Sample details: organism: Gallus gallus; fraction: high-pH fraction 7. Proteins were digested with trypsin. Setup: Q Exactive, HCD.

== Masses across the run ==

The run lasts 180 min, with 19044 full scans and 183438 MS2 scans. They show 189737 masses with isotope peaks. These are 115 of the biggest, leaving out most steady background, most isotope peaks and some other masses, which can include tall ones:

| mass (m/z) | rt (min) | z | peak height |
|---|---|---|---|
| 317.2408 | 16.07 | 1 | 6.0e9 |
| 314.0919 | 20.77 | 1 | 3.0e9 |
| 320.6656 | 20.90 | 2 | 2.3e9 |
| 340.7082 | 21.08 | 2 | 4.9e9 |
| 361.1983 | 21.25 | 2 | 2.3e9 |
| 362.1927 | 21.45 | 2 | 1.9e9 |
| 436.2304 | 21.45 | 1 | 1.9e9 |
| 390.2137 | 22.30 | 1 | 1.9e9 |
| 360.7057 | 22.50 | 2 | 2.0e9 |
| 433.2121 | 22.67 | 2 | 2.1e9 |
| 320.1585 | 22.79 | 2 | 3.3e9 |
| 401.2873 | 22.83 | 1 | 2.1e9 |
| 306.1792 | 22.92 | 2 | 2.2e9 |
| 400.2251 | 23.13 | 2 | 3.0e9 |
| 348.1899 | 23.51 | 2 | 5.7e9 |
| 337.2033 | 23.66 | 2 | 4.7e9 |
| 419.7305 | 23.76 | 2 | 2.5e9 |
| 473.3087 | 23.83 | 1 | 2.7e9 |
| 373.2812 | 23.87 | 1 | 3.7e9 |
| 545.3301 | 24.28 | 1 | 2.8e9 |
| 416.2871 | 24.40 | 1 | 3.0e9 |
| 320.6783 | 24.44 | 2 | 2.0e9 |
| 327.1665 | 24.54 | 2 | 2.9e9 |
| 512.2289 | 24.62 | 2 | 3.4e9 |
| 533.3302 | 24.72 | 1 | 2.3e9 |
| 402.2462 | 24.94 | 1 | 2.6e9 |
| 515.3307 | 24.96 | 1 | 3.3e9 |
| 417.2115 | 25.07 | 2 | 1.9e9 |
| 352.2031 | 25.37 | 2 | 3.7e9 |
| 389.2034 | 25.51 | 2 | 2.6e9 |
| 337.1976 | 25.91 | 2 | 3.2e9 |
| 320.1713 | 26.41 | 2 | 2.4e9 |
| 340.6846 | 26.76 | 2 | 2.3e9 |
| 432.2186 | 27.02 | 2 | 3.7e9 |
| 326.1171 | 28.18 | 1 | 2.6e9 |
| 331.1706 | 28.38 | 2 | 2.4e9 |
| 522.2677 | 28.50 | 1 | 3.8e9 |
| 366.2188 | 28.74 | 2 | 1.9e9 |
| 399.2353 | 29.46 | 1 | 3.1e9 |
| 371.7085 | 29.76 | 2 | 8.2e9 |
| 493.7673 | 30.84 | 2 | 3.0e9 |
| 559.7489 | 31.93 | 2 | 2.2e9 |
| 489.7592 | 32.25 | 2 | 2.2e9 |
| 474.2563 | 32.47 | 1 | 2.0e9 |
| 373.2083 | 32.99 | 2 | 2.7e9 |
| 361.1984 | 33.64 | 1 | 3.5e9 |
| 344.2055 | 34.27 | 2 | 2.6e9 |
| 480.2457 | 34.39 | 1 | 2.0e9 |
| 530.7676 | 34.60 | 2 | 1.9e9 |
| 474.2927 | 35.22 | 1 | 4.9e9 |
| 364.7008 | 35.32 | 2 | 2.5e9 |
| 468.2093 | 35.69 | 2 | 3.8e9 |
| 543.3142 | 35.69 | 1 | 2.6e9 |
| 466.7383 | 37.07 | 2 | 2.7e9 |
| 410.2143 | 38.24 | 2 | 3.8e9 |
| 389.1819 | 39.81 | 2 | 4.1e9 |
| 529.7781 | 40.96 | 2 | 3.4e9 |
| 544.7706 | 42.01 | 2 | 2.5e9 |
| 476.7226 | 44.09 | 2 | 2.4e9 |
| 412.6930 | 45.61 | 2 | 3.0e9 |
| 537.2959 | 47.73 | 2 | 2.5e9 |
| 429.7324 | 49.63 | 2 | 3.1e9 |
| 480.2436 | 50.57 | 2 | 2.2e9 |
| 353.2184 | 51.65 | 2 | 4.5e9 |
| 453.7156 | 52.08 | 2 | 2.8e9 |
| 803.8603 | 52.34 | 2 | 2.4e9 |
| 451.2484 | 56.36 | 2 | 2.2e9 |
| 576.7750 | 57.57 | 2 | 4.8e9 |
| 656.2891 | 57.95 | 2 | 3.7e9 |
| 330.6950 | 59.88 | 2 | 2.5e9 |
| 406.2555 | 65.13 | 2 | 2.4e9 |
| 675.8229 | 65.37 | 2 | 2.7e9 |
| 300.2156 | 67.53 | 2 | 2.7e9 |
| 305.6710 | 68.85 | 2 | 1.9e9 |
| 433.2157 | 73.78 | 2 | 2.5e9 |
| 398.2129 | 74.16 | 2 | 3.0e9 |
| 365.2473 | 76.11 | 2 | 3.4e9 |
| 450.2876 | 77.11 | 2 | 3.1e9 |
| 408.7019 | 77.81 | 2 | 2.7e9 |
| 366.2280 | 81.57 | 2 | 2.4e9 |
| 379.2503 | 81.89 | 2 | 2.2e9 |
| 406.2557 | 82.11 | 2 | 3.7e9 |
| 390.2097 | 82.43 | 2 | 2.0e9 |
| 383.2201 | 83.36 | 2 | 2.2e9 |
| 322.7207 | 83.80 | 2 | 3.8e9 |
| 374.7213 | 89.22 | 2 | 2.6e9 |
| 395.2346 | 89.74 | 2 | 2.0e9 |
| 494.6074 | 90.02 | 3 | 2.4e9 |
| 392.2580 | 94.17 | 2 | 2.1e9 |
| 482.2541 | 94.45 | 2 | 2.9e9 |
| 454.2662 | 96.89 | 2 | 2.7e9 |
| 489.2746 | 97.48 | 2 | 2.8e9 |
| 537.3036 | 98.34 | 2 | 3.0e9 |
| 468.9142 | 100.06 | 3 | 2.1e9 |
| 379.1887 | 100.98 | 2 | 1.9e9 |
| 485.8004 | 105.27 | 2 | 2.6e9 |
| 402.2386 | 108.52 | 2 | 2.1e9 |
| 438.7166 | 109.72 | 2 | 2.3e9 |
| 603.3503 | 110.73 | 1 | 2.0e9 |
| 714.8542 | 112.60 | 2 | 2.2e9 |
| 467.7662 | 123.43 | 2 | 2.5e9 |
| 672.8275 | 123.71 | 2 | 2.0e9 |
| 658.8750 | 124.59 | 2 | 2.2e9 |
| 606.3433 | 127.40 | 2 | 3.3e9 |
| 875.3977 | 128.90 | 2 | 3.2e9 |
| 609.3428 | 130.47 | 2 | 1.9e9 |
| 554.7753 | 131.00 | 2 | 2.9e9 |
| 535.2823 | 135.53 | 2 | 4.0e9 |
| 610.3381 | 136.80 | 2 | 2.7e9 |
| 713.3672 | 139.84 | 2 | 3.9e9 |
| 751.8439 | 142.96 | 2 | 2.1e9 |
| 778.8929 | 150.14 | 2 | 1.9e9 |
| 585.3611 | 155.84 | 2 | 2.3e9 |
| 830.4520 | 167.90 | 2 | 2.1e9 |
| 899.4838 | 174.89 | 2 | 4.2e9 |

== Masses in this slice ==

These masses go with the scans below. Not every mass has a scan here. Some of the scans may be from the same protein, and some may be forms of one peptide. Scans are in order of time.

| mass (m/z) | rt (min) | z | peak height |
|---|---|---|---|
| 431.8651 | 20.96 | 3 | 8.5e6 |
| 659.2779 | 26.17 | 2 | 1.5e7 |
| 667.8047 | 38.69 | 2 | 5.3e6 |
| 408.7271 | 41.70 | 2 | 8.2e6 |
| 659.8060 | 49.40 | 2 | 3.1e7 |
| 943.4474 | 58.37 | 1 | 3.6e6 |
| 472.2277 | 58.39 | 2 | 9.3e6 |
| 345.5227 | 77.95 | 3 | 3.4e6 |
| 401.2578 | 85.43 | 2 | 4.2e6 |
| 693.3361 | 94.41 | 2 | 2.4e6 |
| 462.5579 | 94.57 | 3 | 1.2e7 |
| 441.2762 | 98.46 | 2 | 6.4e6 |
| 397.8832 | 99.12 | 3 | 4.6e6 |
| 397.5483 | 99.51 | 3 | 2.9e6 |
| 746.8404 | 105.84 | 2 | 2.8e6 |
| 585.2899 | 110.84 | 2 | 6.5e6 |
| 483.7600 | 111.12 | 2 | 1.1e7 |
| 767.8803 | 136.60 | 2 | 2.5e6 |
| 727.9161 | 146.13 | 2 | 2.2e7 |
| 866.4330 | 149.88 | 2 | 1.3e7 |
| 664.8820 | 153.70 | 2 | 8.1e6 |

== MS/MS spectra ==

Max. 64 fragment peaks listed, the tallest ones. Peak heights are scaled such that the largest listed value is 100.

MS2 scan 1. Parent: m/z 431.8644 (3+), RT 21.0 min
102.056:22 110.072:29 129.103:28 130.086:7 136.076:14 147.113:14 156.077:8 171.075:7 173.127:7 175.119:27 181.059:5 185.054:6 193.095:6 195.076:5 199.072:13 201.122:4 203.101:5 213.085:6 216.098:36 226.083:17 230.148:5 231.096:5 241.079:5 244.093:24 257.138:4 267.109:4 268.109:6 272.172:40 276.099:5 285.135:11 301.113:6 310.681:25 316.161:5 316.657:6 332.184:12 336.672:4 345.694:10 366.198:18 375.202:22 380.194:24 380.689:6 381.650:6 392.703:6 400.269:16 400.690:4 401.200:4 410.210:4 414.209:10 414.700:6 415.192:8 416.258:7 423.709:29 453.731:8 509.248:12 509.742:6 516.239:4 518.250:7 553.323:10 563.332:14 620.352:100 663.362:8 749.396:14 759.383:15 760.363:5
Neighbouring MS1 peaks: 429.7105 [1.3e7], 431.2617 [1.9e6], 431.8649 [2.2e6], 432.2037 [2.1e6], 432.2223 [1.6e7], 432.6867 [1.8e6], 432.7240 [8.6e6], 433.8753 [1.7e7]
What it could be:
* EEESEHHLQR | 0.99
Source protein: Enhancer of polycomb homolog (EPC1, A0A8V0XMX7) (or a close relative)
Identified fragments:
175.119  y1
416.258  y3
553.323  y4
345.694  y5^2
410.210  y6^2
453.731  y7^2
518.250  y8^2
509.248  y8-18^2
509.742  y8-17^2
241.079  b2-18
102.056  a1
231.096  a2
110.072  H immonium

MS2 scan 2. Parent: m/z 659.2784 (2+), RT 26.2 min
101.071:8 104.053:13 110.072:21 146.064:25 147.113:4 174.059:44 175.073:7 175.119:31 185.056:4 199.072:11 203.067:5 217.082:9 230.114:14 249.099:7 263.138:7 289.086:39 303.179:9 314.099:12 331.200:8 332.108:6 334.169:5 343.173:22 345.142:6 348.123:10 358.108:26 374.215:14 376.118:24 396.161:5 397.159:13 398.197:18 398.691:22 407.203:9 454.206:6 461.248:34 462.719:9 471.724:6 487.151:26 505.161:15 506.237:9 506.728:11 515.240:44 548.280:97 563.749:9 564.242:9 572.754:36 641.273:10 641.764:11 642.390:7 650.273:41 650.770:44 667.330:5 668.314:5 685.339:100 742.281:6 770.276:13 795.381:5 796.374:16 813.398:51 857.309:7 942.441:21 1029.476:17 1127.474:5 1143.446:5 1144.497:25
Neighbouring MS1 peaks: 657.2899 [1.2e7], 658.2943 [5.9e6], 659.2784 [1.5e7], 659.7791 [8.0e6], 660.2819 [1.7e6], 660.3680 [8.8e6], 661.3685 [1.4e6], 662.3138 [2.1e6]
What it could be:
* [Acetyl]-MDSEQHSSAQR | 0.99
Source protein: Inositol polyphosphate-5-phosphatase K (INPP5K, A0A8V1AJM9)
Identified fragments:
175.119  y1
303.179  y2
374.215  y3
461.248  y4
548.280  y5
685.339  y6
343.173  y6^2
813.398  y7
407.203  y7^2
942.441  y8
471.724  y8^2
1029.476  y9
515.240  y9^2
1144.497  y10
572.754  y10^2
174.059  b1
289.086  b2
376.118  b3
505.161  b4
770.276  b6
857.309  b7
1143.446  b10
667.330  y6-18
668.314  y6-17
334.169  y6-18^2
795.381  y7-18
796.374  y7-17
398.197  y7-18^2
398.691  y7-17^2
462.719  y8-18^2
506.237  y9-18^2
506.728  y9-17^2
1127.474  y10-17
563.749  y10-18^2
564.242  y10-17^2
358.108  b3-18
487.151  b4-18
146.064  a1
348.123  a3
742.281  a6
650.273  precursor-18^2
650.770  precursor-17^2
175.073  SS internal
185.056  DS-18 internal
199.072  SE-18 internal
203.067  DS internal
217.082  SE internal
314.099  DSE-18 internal
332.108  DSE internal
345.142  SEQ internal
101.071  Q immonium
104.053  M immonium
110.072  H immonium

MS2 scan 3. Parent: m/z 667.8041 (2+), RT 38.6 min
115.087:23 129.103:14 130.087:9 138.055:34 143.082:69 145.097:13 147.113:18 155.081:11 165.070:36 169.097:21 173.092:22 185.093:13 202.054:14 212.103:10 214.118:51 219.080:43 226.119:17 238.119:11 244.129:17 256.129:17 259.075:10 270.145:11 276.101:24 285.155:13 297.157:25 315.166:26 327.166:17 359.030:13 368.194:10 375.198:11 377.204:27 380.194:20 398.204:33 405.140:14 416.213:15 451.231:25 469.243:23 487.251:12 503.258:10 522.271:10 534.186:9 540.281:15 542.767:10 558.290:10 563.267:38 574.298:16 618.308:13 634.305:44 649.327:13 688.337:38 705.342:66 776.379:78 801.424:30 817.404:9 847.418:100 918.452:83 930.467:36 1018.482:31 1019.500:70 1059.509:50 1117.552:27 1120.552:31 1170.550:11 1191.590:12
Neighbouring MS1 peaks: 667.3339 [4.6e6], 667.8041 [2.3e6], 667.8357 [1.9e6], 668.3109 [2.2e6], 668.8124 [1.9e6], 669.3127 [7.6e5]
What it could be:
* M[Oxidation]QEELNAQAER | 0.99
Source protein: Selenoprotein S (SELENOS, E1C5C5)
Identified fragments:
375.198  y3
503.258  y4
574.298  y5
688.337  y6
801.424  y7
930.467  y8
1059.509  y9
276.101  b2
405.140  b3
534.186  b4
212.103  b2-64
259.075  b2-17
Probably co-isolated: AM[Oxidation]VSNAQLDNEK, 2+, precursor 668.31. Ions: y1 147.113, b2 219.080, y5 618.308, y7 817.404, y9 1018.482, y10 1117.552

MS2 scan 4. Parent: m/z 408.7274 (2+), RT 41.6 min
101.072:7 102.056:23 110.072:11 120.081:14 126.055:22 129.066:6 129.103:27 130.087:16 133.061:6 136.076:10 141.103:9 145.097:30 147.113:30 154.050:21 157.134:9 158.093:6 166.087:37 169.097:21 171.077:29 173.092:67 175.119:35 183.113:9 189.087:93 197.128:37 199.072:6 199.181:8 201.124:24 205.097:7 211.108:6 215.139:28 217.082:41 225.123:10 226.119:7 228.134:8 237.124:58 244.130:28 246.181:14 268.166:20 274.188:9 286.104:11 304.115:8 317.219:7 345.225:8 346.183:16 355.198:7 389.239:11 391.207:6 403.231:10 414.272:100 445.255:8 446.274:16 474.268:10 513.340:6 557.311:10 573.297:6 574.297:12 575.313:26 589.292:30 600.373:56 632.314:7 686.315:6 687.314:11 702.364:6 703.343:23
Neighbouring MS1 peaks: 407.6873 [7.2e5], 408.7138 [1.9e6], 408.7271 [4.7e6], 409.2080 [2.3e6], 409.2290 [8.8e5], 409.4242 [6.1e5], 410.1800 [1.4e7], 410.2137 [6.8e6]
What it could be:
* SESVPAVK | 0.95
Source protein: Solute carrier family 30 member 1 (SLC30A1, F1NHZ7)
Identified fragments:
147.113  y1
246.181  y2
317.219  y3
414.272  y4
513.340  y5
600.373  y6
217.082  b2
304.115  b3
129.103  y1-18
130.087  y1-17
199.072  b2-18
286.104  b3-18
189.087  a2
268.166  VPA internal
355.198  SVPA internal
102.056  E immonium

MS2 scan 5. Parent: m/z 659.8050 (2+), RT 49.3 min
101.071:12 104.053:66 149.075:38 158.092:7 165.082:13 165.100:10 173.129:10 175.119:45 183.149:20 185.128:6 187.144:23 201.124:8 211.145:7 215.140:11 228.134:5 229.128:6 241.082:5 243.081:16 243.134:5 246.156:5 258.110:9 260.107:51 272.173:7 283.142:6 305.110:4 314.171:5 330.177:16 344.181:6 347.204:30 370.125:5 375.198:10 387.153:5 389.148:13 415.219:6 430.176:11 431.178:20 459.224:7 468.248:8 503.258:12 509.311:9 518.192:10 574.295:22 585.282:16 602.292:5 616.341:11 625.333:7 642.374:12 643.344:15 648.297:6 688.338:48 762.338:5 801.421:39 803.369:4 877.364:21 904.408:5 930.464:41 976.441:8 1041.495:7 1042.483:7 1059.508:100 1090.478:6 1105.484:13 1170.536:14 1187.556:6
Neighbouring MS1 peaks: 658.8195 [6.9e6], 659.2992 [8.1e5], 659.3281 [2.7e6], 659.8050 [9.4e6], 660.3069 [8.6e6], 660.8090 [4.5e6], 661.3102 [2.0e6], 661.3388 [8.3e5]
Compared with scan 3, this peptide measures about 16.00 Da lighter. Shared peaks include scan 3's y3, y4, y5, y6, y7, y8 and y9. Moved by the same mass: that scan's b2 to 260.107, b3 to 389.148, b4 to 518.192.
What it could be:
* MQEELNAQAER | 0.99
Source protein: Selenoprotein S (SELENOS, E1C5C5)
Identified fragments:
175.119  y1
375.198  y3
503.258  y4
574.295  y5
688.338  y6
801.421  y7
930.464  y8
1059.508  y9
1187.556  y10
260.107  b2
389.148  b3
518.192  b4
158.092  y1-17
1041.495  y9-18
1042.483  y9-17
1170.536  y10-17
585.282  y10-18^2
243.081  b2-17
228.134  LN internal
243.134  EL internal
258.110  QE internal
387.153  QEE internal
101.071  Q immonium
104.053  M immonium
Probably co-isolated: TIEVDNTDAEGR, 2+, precursor 660.31. Ions: b2 215.140, b3 344.181, y6 648.297, y7 762.338, y8 877.364

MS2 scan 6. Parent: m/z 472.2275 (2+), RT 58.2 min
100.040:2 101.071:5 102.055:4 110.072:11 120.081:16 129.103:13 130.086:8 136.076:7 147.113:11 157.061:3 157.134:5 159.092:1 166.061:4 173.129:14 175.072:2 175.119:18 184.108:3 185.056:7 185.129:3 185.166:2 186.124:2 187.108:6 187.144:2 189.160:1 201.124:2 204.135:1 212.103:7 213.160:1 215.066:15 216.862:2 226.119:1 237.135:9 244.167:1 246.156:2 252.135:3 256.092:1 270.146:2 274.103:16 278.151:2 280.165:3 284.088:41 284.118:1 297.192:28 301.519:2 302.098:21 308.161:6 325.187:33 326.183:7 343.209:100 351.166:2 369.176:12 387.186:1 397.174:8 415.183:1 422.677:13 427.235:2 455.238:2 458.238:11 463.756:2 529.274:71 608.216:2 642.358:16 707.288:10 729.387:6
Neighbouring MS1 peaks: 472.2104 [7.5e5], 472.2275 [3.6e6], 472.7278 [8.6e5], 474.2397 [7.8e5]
What it could be:
* [Acetyl]-GDSIADPAR | 0.99
Source protein: Phosphatidylinositol 4-kinase beta (PI4KB, A0A8V1AJJ0)
Identified fragments:
175.119  y1
246.156  y2
343.209  y3
458.238  y4
529.274  y5
642.358  y6
729.387  y7
100.040  b1
215.066  b2
302.098  b3
415.183  b4
326.183  y3-17
284.088  b3-18
397.174  b4-18
274.103  a3
387.186  a4
157.134  IA-28 internal
173.129  SI-28 internal
185.129  IA internal
201.124  SI internal

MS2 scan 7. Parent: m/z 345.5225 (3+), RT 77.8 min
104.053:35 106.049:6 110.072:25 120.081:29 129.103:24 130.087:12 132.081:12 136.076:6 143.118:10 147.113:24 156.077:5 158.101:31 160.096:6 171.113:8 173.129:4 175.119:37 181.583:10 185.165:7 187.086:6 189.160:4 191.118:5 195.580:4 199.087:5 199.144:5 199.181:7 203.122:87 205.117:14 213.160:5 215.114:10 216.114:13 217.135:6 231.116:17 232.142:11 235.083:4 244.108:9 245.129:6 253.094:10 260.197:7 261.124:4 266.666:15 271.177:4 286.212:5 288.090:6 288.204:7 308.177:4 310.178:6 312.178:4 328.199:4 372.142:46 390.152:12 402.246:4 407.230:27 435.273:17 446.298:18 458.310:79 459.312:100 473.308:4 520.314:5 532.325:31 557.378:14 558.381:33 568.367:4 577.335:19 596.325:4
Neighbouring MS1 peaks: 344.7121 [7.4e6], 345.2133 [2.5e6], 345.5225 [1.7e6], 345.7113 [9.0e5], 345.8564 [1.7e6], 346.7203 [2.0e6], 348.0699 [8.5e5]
What it could be:
* HDHLPFIR | 0.90
Source protein: Inositol polyphosphate-5-phosphatase K (INPP5K, A0A8V1AJM9)
Identified fragments:
175.119  y1
288.204  y2
435.273  y3
532.325  y4
266.666  y4^2
253.094  b2
390.152  b3
195.580  b3^2
271.177  y2-17
235.083  b2-18
372.142  b3-18
110.072  H immonium
120.081  F immonium

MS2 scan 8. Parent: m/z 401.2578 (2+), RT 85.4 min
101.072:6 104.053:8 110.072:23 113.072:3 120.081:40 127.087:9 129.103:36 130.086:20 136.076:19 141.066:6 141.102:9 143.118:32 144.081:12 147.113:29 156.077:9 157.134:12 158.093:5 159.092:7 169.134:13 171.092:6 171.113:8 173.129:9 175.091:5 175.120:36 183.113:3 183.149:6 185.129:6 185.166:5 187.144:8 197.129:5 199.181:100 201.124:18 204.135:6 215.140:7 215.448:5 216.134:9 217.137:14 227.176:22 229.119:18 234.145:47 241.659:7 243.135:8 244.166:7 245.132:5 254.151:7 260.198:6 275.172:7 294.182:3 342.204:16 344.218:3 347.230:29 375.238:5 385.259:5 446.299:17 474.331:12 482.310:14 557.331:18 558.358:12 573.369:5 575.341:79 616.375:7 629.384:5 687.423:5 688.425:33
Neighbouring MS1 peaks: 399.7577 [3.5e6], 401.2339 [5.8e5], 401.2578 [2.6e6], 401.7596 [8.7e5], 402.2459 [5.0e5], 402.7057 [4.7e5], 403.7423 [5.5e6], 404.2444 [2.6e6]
What it could be: no peptide assigned

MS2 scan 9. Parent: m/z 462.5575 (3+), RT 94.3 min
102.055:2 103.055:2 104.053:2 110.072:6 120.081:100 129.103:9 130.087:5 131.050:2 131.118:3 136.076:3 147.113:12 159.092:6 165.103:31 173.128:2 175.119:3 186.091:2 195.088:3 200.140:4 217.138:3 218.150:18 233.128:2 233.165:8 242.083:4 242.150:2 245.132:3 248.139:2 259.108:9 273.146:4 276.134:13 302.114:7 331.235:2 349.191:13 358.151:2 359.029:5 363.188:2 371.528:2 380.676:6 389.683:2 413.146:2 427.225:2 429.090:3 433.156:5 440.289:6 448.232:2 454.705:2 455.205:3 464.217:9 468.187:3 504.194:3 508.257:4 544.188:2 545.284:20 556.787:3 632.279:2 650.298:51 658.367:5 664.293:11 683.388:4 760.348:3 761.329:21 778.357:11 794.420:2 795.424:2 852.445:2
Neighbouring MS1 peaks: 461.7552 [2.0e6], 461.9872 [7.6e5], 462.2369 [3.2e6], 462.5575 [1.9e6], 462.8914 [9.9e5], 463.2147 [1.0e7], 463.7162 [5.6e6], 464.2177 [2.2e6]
What it could be:
* EGSPYGHLPSWR | 0.90
Source protein: Phosphatidylinositol 4-kinase beta (PI4KB, A0A8V1AJJ0)
Identified fragments:
175.119  y1
448.232  y3
545.284  y4
273.146  y4^2
658.367  y5
795.424  y6
852.445  y7
508.257  y8^2
556.787  y9^2
371.528  y9^3
102.055  a1
110.072  H immonium
136.076  Y immonium
159.092  W immonium

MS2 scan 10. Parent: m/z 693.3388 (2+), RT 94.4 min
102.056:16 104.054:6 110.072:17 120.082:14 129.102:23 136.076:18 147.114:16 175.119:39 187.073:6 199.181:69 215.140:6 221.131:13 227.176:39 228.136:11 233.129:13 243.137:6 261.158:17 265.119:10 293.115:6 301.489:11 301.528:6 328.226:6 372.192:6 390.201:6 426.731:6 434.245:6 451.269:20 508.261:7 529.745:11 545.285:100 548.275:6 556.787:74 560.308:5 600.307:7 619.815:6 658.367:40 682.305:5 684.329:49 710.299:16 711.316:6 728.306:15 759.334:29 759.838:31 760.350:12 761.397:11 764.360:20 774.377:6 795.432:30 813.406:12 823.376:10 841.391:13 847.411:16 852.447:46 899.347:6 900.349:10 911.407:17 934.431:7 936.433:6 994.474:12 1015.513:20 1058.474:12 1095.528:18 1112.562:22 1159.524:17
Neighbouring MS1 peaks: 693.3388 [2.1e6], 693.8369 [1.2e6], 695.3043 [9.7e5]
The same neutral mass as scan 9, in a different charge state and at about the same time. The peaks in common include scan 9's y1, y4, y5, y6, y7, y8^2 and y9^2.
What it could be:
* EGSPYGHLPSWR | 0.90
Source protein: Phosphatidylinositol 4-kinase beta (PI4KB, A0A8V1AJJ0)
Identified fragments:
175.119  y1
545.285  y4
658.367  y5
795.432  y6
852.447  y7
426.731  y7^2
1015.513  y8
508.261  y8^2
1112.562  y9
556.787  y9^2
600.307  y10^2
187.073  b2
728.306  b7
841.391  b8
1095.528  y9-17
548.275  y9-17^2
619.815  y11-18^2
710.299  b7-18
823.376  b8-18
102.056  a1
684.329  precursor-18^2
110.072  H immonium
136.076  Y immonium

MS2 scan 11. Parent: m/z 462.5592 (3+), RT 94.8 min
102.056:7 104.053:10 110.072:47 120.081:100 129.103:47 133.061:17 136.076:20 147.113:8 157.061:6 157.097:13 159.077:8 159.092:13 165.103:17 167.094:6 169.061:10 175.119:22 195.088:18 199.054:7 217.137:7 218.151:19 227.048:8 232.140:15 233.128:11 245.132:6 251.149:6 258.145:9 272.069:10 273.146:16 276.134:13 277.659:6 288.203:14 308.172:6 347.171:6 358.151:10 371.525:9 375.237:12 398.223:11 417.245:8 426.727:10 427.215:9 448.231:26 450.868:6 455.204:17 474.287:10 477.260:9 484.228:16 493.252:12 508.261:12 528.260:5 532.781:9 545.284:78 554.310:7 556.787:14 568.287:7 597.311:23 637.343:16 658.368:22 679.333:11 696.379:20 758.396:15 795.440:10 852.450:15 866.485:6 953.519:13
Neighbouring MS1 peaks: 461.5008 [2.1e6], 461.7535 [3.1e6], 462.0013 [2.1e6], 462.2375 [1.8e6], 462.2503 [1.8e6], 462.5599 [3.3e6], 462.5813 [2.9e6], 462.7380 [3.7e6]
The same precursor as scan 9. Shared peaks include that scan's y3, y4, y4^2, y5, y7, y8^2, y9^2 and y9^3.
What it could be:
* EGSPYGHLPSWR | 0.99
Source protein: Phosphatidylinositol 4-kinase beta (PI4KB, A0A8V1AJJ0)
Identified fragments:
175.119  y1
448.231  y3
545.284  y4
273.146  y4^2
658.368  y5
852.450  y7
426.727  y7^2
508.261  y8^2
556.787  y9^2
371.525  y9^3
528.260  y4-17
169.061  b2-18
102.056  a1
159.077  a2
308.172  GHL internal
358.151  YGH internal
455.204  PYGH internal
568.287  PYGHL internal
110.072  H immonium
136.076  Y immonium
159.092  W immonium

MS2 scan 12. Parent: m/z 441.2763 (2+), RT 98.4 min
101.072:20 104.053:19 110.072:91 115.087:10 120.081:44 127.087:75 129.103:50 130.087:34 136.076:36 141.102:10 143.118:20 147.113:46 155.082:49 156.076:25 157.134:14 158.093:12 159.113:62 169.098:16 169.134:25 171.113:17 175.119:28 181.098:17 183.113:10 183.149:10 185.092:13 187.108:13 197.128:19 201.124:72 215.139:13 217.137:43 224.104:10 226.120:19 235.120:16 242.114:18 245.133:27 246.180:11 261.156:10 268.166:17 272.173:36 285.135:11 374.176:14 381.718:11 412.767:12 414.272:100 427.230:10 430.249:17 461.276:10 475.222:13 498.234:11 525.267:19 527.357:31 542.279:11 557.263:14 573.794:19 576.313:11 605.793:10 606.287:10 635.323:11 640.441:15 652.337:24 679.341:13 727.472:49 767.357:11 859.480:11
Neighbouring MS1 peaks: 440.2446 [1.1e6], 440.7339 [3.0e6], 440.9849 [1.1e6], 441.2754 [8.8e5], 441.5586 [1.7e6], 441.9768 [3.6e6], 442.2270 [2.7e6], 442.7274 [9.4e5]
What it could be:
* GPSLIPAVK | 0.99
Source protein: Enhancer of polycomb homolog (EPC1, A0A8V0XMX7)
Identified fragments:
147.113  y1
246.180  y2
414.272  y4
527.357  y5
640.441  y6
727.472  y7
412.767  y8^2
155.082  b2
242.114  b3
129.103  y1-18
130.087  y1-17
224.104  b3-18
127.087  a2
268.166  PAV internal

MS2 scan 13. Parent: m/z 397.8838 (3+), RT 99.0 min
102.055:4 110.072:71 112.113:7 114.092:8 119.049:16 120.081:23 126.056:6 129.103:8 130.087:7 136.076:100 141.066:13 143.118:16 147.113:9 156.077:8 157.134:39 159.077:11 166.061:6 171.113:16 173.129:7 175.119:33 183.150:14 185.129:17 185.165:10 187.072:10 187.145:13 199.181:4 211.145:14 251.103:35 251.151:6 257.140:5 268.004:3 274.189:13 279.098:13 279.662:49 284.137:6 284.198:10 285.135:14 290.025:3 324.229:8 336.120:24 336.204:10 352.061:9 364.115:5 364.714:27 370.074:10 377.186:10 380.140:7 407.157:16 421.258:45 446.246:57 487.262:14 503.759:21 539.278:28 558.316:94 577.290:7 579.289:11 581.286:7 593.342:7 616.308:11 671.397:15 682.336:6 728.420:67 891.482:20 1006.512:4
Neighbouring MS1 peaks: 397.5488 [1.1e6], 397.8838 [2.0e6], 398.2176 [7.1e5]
What it could be:
* IADYGIHFVR picked at isotope +1 | 0.99
Source protein: Inositol polyphosphate-5-phosphatase K (INPP5K, A0A8V1AJM9)
Identified fragments:
175.119  y1
274.189  y2
421.258  y3
558.316  y4
279.662  y4^2
671.397  y5
336.204  y5^2
728.420  y6
364.714  y6^2
891.482  y7
446.246  y7^2
1006.512  y8
503.759  y8^2
539.278  y9^2
185.129  b2
157.134  a2
143.118  GI-28 internal
159.077  AD-28 internal
171.113  GI internal
187.072  AD internal
251.103  DY-28 internal
251.151  IH internal
257.140  HF-28 internal
279.098  DY internal
285.135  HF internal
336.120  DYG internal
407.157  ADYG internal
110.072  H immonium
120.081  F immonium
136.076  Y immonium

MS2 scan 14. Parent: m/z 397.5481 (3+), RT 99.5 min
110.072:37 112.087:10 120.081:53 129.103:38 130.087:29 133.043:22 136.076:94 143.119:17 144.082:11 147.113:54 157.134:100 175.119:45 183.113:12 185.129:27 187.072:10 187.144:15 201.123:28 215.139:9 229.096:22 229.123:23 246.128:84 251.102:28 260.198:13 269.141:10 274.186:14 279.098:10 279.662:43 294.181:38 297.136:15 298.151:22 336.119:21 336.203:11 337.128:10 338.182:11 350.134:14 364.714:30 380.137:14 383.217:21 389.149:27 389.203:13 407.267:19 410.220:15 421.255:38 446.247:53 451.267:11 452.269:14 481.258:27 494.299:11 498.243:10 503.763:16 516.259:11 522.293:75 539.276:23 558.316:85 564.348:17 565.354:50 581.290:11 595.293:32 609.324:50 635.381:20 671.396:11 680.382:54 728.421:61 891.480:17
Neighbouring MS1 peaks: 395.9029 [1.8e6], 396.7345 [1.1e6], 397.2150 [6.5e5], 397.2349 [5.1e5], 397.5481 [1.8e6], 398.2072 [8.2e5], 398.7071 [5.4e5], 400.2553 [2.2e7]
What it could be:
* IADYGIHFVR | 0.99
Source protein: Inositol polyphosphate-5-phosphatase K (INPP5K, A0A8V1AJM9)
Identified fragments:
175.119  y1
274.186  y2
421.255  y3
558.316  y4
279.662  y4^2
671.396  y5
336.203  y5^2
728.421  y6
364.714  y6^2
891.480  y7
446.247  y7^2
503.763  y8^2
539.276  y9^2
185.129  b2
157.134  a2
187.072  AD internal
251.102  DY-28 internal
279.098  DY internal
336.119  DYG internal
350.134  ADY internal
110.072  H immonium
112.087  R-17 immonium
120.081  F immonium
136.076  Y immonium

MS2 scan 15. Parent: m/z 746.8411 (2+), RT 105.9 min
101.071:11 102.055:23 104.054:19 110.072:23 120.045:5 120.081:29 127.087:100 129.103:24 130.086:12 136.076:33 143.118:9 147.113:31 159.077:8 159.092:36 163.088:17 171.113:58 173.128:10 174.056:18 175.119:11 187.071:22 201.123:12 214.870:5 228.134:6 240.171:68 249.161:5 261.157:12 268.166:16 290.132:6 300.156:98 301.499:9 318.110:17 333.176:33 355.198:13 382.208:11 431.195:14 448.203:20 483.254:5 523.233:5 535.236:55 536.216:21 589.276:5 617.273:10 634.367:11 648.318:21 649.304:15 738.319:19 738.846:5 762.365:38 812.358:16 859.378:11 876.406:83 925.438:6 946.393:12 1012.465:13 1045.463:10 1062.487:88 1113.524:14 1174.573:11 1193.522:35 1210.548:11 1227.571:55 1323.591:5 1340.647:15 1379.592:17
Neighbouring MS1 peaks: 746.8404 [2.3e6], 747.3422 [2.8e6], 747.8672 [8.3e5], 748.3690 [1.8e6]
What it could be:
* LGEMWNNLSDGEK | 0.99
Source protein: High mobility group protein B3 (HMGB3, P40618)
Identified fragments:
147.113  y1
333.176  y3
448.203  y4
535.236  y5
648.318  y6
762.365  y7
876.406  y8
1062.487  y9
1193.522  y10
1379.592  y12
171.113  b2
300.156  b3
431.195  b4
617.273  b5
1045.463  b9
129.103  y1-18
130.086  y1-17
859.378  y8-17
523.233  y9-17^2
143.118  a2
589.276  a5
738.319  precursor-17^2
159.077  GE-28 internal
173.128  LS-28 internal
187.071  GE internal
201.123  LS internal
228.134  NL internal
318.110  GEM internal
102.055  E immonium
104.054  M immonium
159.092  W immonium

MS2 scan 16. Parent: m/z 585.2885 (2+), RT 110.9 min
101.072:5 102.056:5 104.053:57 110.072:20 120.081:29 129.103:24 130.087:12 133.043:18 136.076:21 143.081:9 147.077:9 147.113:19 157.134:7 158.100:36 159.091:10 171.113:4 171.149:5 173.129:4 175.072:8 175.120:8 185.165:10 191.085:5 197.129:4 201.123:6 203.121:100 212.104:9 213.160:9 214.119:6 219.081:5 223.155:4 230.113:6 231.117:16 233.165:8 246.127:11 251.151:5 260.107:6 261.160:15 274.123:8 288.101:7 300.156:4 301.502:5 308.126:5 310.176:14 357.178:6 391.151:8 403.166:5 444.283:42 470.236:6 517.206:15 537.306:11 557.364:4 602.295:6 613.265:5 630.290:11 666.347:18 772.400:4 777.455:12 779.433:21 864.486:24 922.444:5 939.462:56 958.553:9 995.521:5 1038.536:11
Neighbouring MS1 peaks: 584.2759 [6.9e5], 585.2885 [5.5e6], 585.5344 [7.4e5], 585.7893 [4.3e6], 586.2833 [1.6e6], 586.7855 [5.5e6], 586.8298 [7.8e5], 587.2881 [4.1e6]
What it could be:
* MVC[Carbamidomethyl]LENIYK | 0.99
Source protein: Haloacid dehalogenase-like hydrolase domain-containing 5 (CECR5L, A0A8V1AID4)
Identified fragments:
147.113  y1
310.176  y2
537.306  y4
666.347  y5
779.433  y6
939.462  y7
470.236  y7^2
1038.536  y8
231.117  b2
391.151  b3
129.103  y1-18
130.087  y1-17
922.444  y7-17
203.121  a2
246.127  C[Carbamidomethyl]L-28 internal
260.107  VC[Carbamidomethyl] internal
274.123  C[Carbamidomethyl]L internal
357.178  LEN internal
403.166  C[Carbamidomethyl]LE internal
517.206  C[Carbamidomethyl]LEN internal
102.056  E immonium
104.053  M immonium
133.043  C(cam) immonium
136.076  Y immonium

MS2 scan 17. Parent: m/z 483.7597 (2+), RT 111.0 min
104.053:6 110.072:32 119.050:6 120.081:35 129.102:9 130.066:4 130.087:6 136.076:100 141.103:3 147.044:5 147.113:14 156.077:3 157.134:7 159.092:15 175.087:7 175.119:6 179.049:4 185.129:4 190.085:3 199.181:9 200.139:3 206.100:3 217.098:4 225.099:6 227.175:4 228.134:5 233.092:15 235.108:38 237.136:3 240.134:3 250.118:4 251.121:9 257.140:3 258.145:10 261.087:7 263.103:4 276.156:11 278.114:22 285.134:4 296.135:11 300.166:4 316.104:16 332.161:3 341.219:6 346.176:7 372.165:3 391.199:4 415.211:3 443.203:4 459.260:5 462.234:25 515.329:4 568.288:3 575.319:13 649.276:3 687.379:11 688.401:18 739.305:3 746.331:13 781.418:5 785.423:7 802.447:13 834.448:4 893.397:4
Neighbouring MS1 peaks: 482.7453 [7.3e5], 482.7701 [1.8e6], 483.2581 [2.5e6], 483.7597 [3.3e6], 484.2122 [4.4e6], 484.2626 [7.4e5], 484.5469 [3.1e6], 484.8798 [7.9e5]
What it could be:
* YNLLWEK picked at isotope +1 | 0.99
Source protein: Inositol polyphosphate-5-phosphatase K (INPP5K, A0A8V1AJM9)
Identified fragments:
147.113  y1
276.156  y2
462.234  y3
575.319  y4
688.401  y5
802.447  y6
278.114  b2
391.199  b3
129.102  y1-18
130.087  y1-17
258.145  y2-18
785.423  y6-17
261.087  b2-17
250.118  a2
199.181  LL-28 internal
200.139  NL-28 internal
227.175  LL internal
228.134  NL internal
341.219  NLL internal
136.076  Y immonium
159.092  W immonium

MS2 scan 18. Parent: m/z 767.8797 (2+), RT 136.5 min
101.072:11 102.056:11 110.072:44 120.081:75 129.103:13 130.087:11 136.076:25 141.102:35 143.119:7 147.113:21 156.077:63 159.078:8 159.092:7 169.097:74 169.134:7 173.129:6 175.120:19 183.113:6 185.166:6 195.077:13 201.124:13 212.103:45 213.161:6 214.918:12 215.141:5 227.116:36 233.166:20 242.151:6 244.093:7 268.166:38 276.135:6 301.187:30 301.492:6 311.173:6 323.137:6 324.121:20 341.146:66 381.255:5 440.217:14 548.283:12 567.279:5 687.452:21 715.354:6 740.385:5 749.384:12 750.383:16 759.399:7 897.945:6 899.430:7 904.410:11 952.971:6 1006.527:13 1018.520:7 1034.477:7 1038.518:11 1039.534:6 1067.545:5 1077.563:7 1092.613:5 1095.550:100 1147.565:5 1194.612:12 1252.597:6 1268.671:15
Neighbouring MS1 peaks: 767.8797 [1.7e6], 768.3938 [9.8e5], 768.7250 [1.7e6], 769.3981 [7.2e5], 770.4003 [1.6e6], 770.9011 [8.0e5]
What it could be:
* NPEVPVNFAE[Carbamidomethyl]FSK | 0.70
Source protein: High mobility group protein B3 (HMGB3, P40618), if the peptide is right
Identified fragments:
147.113  y1
567.279  y4
899.430  y7
1095.550  y9
548.283  y9^2
1194.612  y10
212.103  b2
341.146  b3
440.217  b4
750.383  b7
129.103  y1-18
130.087  y1-17
195.077  b2-17
323.137  b3-18
324.121  b3-17
311.173  PVN internal
102.056  E immonium
120.081  F immonium

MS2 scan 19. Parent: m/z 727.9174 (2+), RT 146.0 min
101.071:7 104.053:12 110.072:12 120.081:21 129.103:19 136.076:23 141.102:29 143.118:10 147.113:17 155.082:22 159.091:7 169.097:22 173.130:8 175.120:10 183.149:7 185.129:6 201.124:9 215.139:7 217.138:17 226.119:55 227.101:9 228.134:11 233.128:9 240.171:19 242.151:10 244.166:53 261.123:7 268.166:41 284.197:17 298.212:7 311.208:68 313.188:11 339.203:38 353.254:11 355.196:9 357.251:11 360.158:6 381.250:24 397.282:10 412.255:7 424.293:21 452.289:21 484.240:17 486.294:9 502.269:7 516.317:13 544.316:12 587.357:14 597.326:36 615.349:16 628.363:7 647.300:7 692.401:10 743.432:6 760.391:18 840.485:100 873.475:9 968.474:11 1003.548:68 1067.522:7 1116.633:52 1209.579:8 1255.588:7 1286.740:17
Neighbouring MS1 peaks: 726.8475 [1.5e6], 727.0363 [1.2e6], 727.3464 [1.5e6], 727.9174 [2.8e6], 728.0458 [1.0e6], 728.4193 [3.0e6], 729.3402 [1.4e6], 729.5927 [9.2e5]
What it could be:
* APGILYPSAVELPK | 0.99
Source protein: Haloacid dehalogenase-like hydrolase domain-containing 5 (CECR5L, A0A8V1AID4)
Identified fragments:
147.113  y1
244.166  y2
357.251  y3
486.294  y4
743.432  y7
840.485  y8
1003.548  y9
1116.633  y10
1286.740  y12
692.401  y13^2
169.097  b2
226.119  b3
339.203  b4
452.289  b5
615.349  b6
129.103  y1-18
141.102  a2
311.208  a4
424.293  a5
587.357  a6
155.082  PG internal
233.128  YP-28 internal
261.123  YP internal
268.166  PGI internal
284.197  GIL internal
355.196  PSAV internal
381.250  PGIL internal
484.240  PSAVE internal
544.316  PGILY internal
597.326  PSAVEL internal
136.076  Y immonium

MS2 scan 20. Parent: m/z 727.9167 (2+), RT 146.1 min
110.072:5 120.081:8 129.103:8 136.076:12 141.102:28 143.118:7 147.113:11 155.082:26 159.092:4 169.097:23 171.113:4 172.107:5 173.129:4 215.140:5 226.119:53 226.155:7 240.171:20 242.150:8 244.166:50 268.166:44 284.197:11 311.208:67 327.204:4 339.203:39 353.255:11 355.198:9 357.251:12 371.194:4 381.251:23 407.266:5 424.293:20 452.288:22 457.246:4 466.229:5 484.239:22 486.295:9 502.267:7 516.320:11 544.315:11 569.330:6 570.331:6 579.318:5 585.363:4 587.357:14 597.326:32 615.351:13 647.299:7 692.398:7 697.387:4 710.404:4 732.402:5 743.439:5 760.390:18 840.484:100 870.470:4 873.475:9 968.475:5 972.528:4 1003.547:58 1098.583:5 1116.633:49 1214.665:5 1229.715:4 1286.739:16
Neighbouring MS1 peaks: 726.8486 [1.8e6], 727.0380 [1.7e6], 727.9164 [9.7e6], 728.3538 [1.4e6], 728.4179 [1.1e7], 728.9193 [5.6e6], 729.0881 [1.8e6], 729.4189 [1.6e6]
The same precursor as scan 19 and at about the same time. The peaks in common include scan 19's y2, y3, y4, y8, y9, y10, y12 and y13^2.
What it could be:
* APGILYPSAVELPK | 0.99
Source protein: Haloacid dehalogenase-like hydrolase domain-containing 5 (CECR5L, A0A8V1AID4)
Identified fragments:
147.113  y1
244.166  y2
357.251  y3
486.295  y4
585.363  y5
840.484  y8
1003.547  y9
1116.633  y10
1229.715  y11
1286.739  y12
692.398  y13^2
169.097  b2
226.119  b3
339.203  b4
452.288  b5
615.351  b6
870.470  b9
1098.583  b11
129.103  y1-18
226.155  y2-18
141.102  a2
311.208  a4
424.293  a5
587.357  a6
143.118  GI-28 internal
155.082  PG internal
171.113  GI internal
268.166  PGI internal
284.197  GIL internal
355.198  PSAV internal
381.251  PGIL internal
484.239  PSAVE internal
544.315  PGILY internal
597.326  PSAVEL internal
136.076  Y immonium

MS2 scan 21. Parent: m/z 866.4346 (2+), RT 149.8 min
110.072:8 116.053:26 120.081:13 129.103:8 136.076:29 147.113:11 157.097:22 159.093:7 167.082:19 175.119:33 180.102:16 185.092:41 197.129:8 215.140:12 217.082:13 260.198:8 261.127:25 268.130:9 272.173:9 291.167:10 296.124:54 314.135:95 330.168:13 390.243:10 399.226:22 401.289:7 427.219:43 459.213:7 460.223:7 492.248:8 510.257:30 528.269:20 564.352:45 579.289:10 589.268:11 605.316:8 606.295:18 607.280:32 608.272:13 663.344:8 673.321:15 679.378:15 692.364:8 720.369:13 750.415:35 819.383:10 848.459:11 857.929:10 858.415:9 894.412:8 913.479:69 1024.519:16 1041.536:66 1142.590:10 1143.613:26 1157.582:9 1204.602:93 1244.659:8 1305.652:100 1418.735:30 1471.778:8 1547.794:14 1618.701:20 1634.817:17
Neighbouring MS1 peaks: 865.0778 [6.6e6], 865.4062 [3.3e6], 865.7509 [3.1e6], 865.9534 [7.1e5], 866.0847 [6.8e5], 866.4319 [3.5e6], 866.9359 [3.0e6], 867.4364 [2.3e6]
What it could be:
* PSELTYQYADYLIR | 0.99
Source protein: Haloacid dehalogenase-like hydrolase domain-containing 5 (CECR5L, A0A8V1AID4)
Identified fragments:
175.119  y1
401.289  y3
564.352  y4
679.378  y5
750.415  y6
913.479  y7
1041.536  y8
1204.602  y9
1305.652  y10
1418.735  y11
1634.817  y13
185.092  b2
314.135  b3
427.219  b4
528.269  b5
819.383  b7
1024.519  y8-17
167.082  b2-18
296.124  b3-18
510.257  b5-18
673.321  b6-18
157.097  a2
399.226  a4
857.929  precursor-17^2
197.129  LT-18 internal
215.140  LT internal
217.082  SE internal
330.168  SEL internal
136.076  Y immonium

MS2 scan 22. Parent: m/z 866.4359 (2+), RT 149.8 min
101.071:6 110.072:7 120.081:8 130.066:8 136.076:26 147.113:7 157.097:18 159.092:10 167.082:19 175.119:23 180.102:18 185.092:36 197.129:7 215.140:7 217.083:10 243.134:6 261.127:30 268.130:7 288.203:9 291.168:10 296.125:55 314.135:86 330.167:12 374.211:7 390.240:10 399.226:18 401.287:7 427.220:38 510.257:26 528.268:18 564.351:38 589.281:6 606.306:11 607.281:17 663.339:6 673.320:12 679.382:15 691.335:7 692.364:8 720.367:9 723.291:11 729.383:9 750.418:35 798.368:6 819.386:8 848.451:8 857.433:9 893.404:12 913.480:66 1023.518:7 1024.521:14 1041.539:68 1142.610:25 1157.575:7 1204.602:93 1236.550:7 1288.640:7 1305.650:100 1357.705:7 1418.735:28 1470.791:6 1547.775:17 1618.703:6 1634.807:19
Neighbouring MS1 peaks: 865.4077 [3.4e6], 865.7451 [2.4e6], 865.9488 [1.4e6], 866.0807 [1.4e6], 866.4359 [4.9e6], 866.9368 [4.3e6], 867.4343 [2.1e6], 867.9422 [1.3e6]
Same precursor as scan 21 and at about the same time. The peaks in common include scan 21's y5, y6, y7, y8, y9, y10, y11 and y13.
What it could be:
* PSELTYQYADYLIR | 0.99
Source protein: Haloacid dehalogenase-like hydrolase domain-containing 5 (CECR5L, A0A8V1AID4)
Identified fragments:
175.119  y1
288.203  y2
401.287  y3
564.351  y4
679.382  y5
750.418  y6
913.480  y7
1041.539  y8
1204.602  y9
1305.650  y10
1418.735  y11
1547.775  y12
1634.807  y13
185.092  b2
314.135  b3
427.220  b4
528.268  b5
691.335  b6
819.386  b7
1023.518  y8-18
1024.521  y8-17
167.082  b2-18
296.125  b3-18
510.257  b5-18
673.320  b6-18
157.097  a2
399.226  a4
663.339  a6
857.433  precursor-18^2
197.129  LT-18 internal
215.140  LT internal
217.083  SE internal
243.134  EL internal
330.167  SEL internal
390.240  YLI internal
101.071  Q immonium
136.076  Y immonium

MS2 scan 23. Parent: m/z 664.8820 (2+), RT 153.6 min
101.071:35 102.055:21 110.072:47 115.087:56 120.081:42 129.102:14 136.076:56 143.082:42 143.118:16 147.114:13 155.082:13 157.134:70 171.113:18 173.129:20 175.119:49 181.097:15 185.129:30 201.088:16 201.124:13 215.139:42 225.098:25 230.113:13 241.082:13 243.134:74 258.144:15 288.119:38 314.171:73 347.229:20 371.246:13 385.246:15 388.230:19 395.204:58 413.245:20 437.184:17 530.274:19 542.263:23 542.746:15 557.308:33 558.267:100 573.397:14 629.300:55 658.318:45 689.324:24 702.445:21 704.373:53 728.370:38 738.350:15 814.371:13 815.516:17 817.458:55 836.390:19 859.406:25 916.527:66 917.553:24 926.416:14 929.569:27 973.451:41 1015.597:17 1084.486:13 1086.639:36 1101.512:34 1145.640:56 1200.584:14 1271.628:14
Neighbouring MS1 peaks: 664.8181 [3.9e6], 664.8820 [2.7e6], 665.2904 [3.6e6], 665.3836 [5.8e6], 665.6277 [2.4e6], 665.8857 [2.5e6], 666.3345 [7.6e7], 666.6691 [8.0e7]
What it could be:
* IEAVVLFGEPVR | 0.99
Source protein: Haloacid dehalogenase-like hydrolase domain-containing 5 (CECR5L, A0A8V1AID4)
Identified fragments:
175.119  y1
557.308  y5
704.373  y6
817.458  y7
916.527  y8
1015.597  y9
1086.639  y10
243.134  b2
314.171  b3
413.245  b4
215.139  a2
385.246  a4
102.055  E immonium
120.081  F immonium

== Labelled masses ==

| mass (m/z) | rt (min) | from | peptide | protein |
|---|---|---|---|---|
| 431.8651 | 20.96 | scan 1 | EEESEHHLQR | EPC1 (or a close relative) |
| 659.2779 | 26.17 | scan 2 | [Acetyl]-MDSEQHSSAQR | INPP5K |
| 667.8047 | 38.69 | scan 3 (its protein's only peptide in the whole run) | M[Oxidation]QEELNAQAER | SELENOS (rests on one peptide) |
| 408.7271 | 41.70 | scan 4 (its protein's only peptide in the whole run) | SESVPAVK | SLC30A1 (rests on one peptide) |
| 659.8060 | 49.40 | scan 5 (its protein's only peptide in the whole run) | MQEELNAQAER | SELENOS (rests on one peptide) |
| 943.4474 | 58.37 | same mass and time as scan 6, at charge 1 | [Acetyl]-GDSIADPAR | PI4KB |
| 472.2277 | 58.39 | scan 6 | [Acetyl]-GDSIADPAR | PI4KB |
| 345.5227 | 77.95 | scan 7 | HDHLPFIR | INPP5K |
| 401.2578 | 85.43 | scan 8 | unknown | - |
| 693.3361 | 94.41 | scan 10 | EGSPYGHLPSWR | PI4KB |
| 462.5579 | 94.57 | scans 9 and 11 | EGSPYGHLPSWR | PI4KB |
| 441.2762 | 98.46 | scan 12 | GPSLIPAVK | EPC1 |
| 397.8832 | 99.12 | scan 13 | IADYGIHFVR picked at isotope +1 | INPP5K |
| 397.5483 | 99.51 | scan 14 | IADYGIHFVR | INPP5K |
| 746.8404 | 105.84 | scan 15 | LGEMWNNLSDGEK | HMGB3 |
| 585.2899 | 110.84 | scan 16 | MVC[Carbamidomethyl]LENIYK | CECR5L |
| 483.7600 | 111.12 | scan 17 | YNLLWEK picked at isotope +1 | INPP5K |
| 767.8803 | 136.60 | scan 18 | NPEVPVNFAE[Carbamidomethyl]FSK (uncertain) | HMGB3, if the peptide is right |
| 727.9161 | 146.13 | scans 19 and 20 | APGILYPSAVELPK | CECR5L |
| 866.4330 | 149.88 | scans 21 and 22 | PSELTYQYADYLIR | CECR5L |
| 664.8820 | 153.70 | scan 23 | IEAVVLFGEPVR | CECR5L |

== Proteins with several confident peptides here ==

- Scans 1 and 12: 2 peptides of Enhancer of polycomb homolog (EPC1, A0A8V0XMX7). These scans cover residues 48-57 and 187-195 of its 876 residues. 1 of the peptides could also come from a close relative.
- Scans 2, 7, 13, 14 and 17: 4 peptides of Inositol polyphosphate-5-phosphatase K (INPP5K, A0A8V1AJM9). These scans cover residues 1-11, 107-114, 199-208 and 216-222 of its 475 residues.
- Scans 6, 9, 10 and 11: 2 peptides of Phosphatidylinositol 4-kinase beta (PI4KB, A0A8V1AJJ0). These scans cover residues 57-65 and 595-606 of its 865 residues.
- Scans 16, 19, 20, 21, 22 and 23: 4 peptides of Haloacid dehalogenase-like hydrolase domain-containing 5 (CECR5L, A0A8V1AID4). These scans cover residues 176-201, 257-265 and 281-294 of its 445 residues.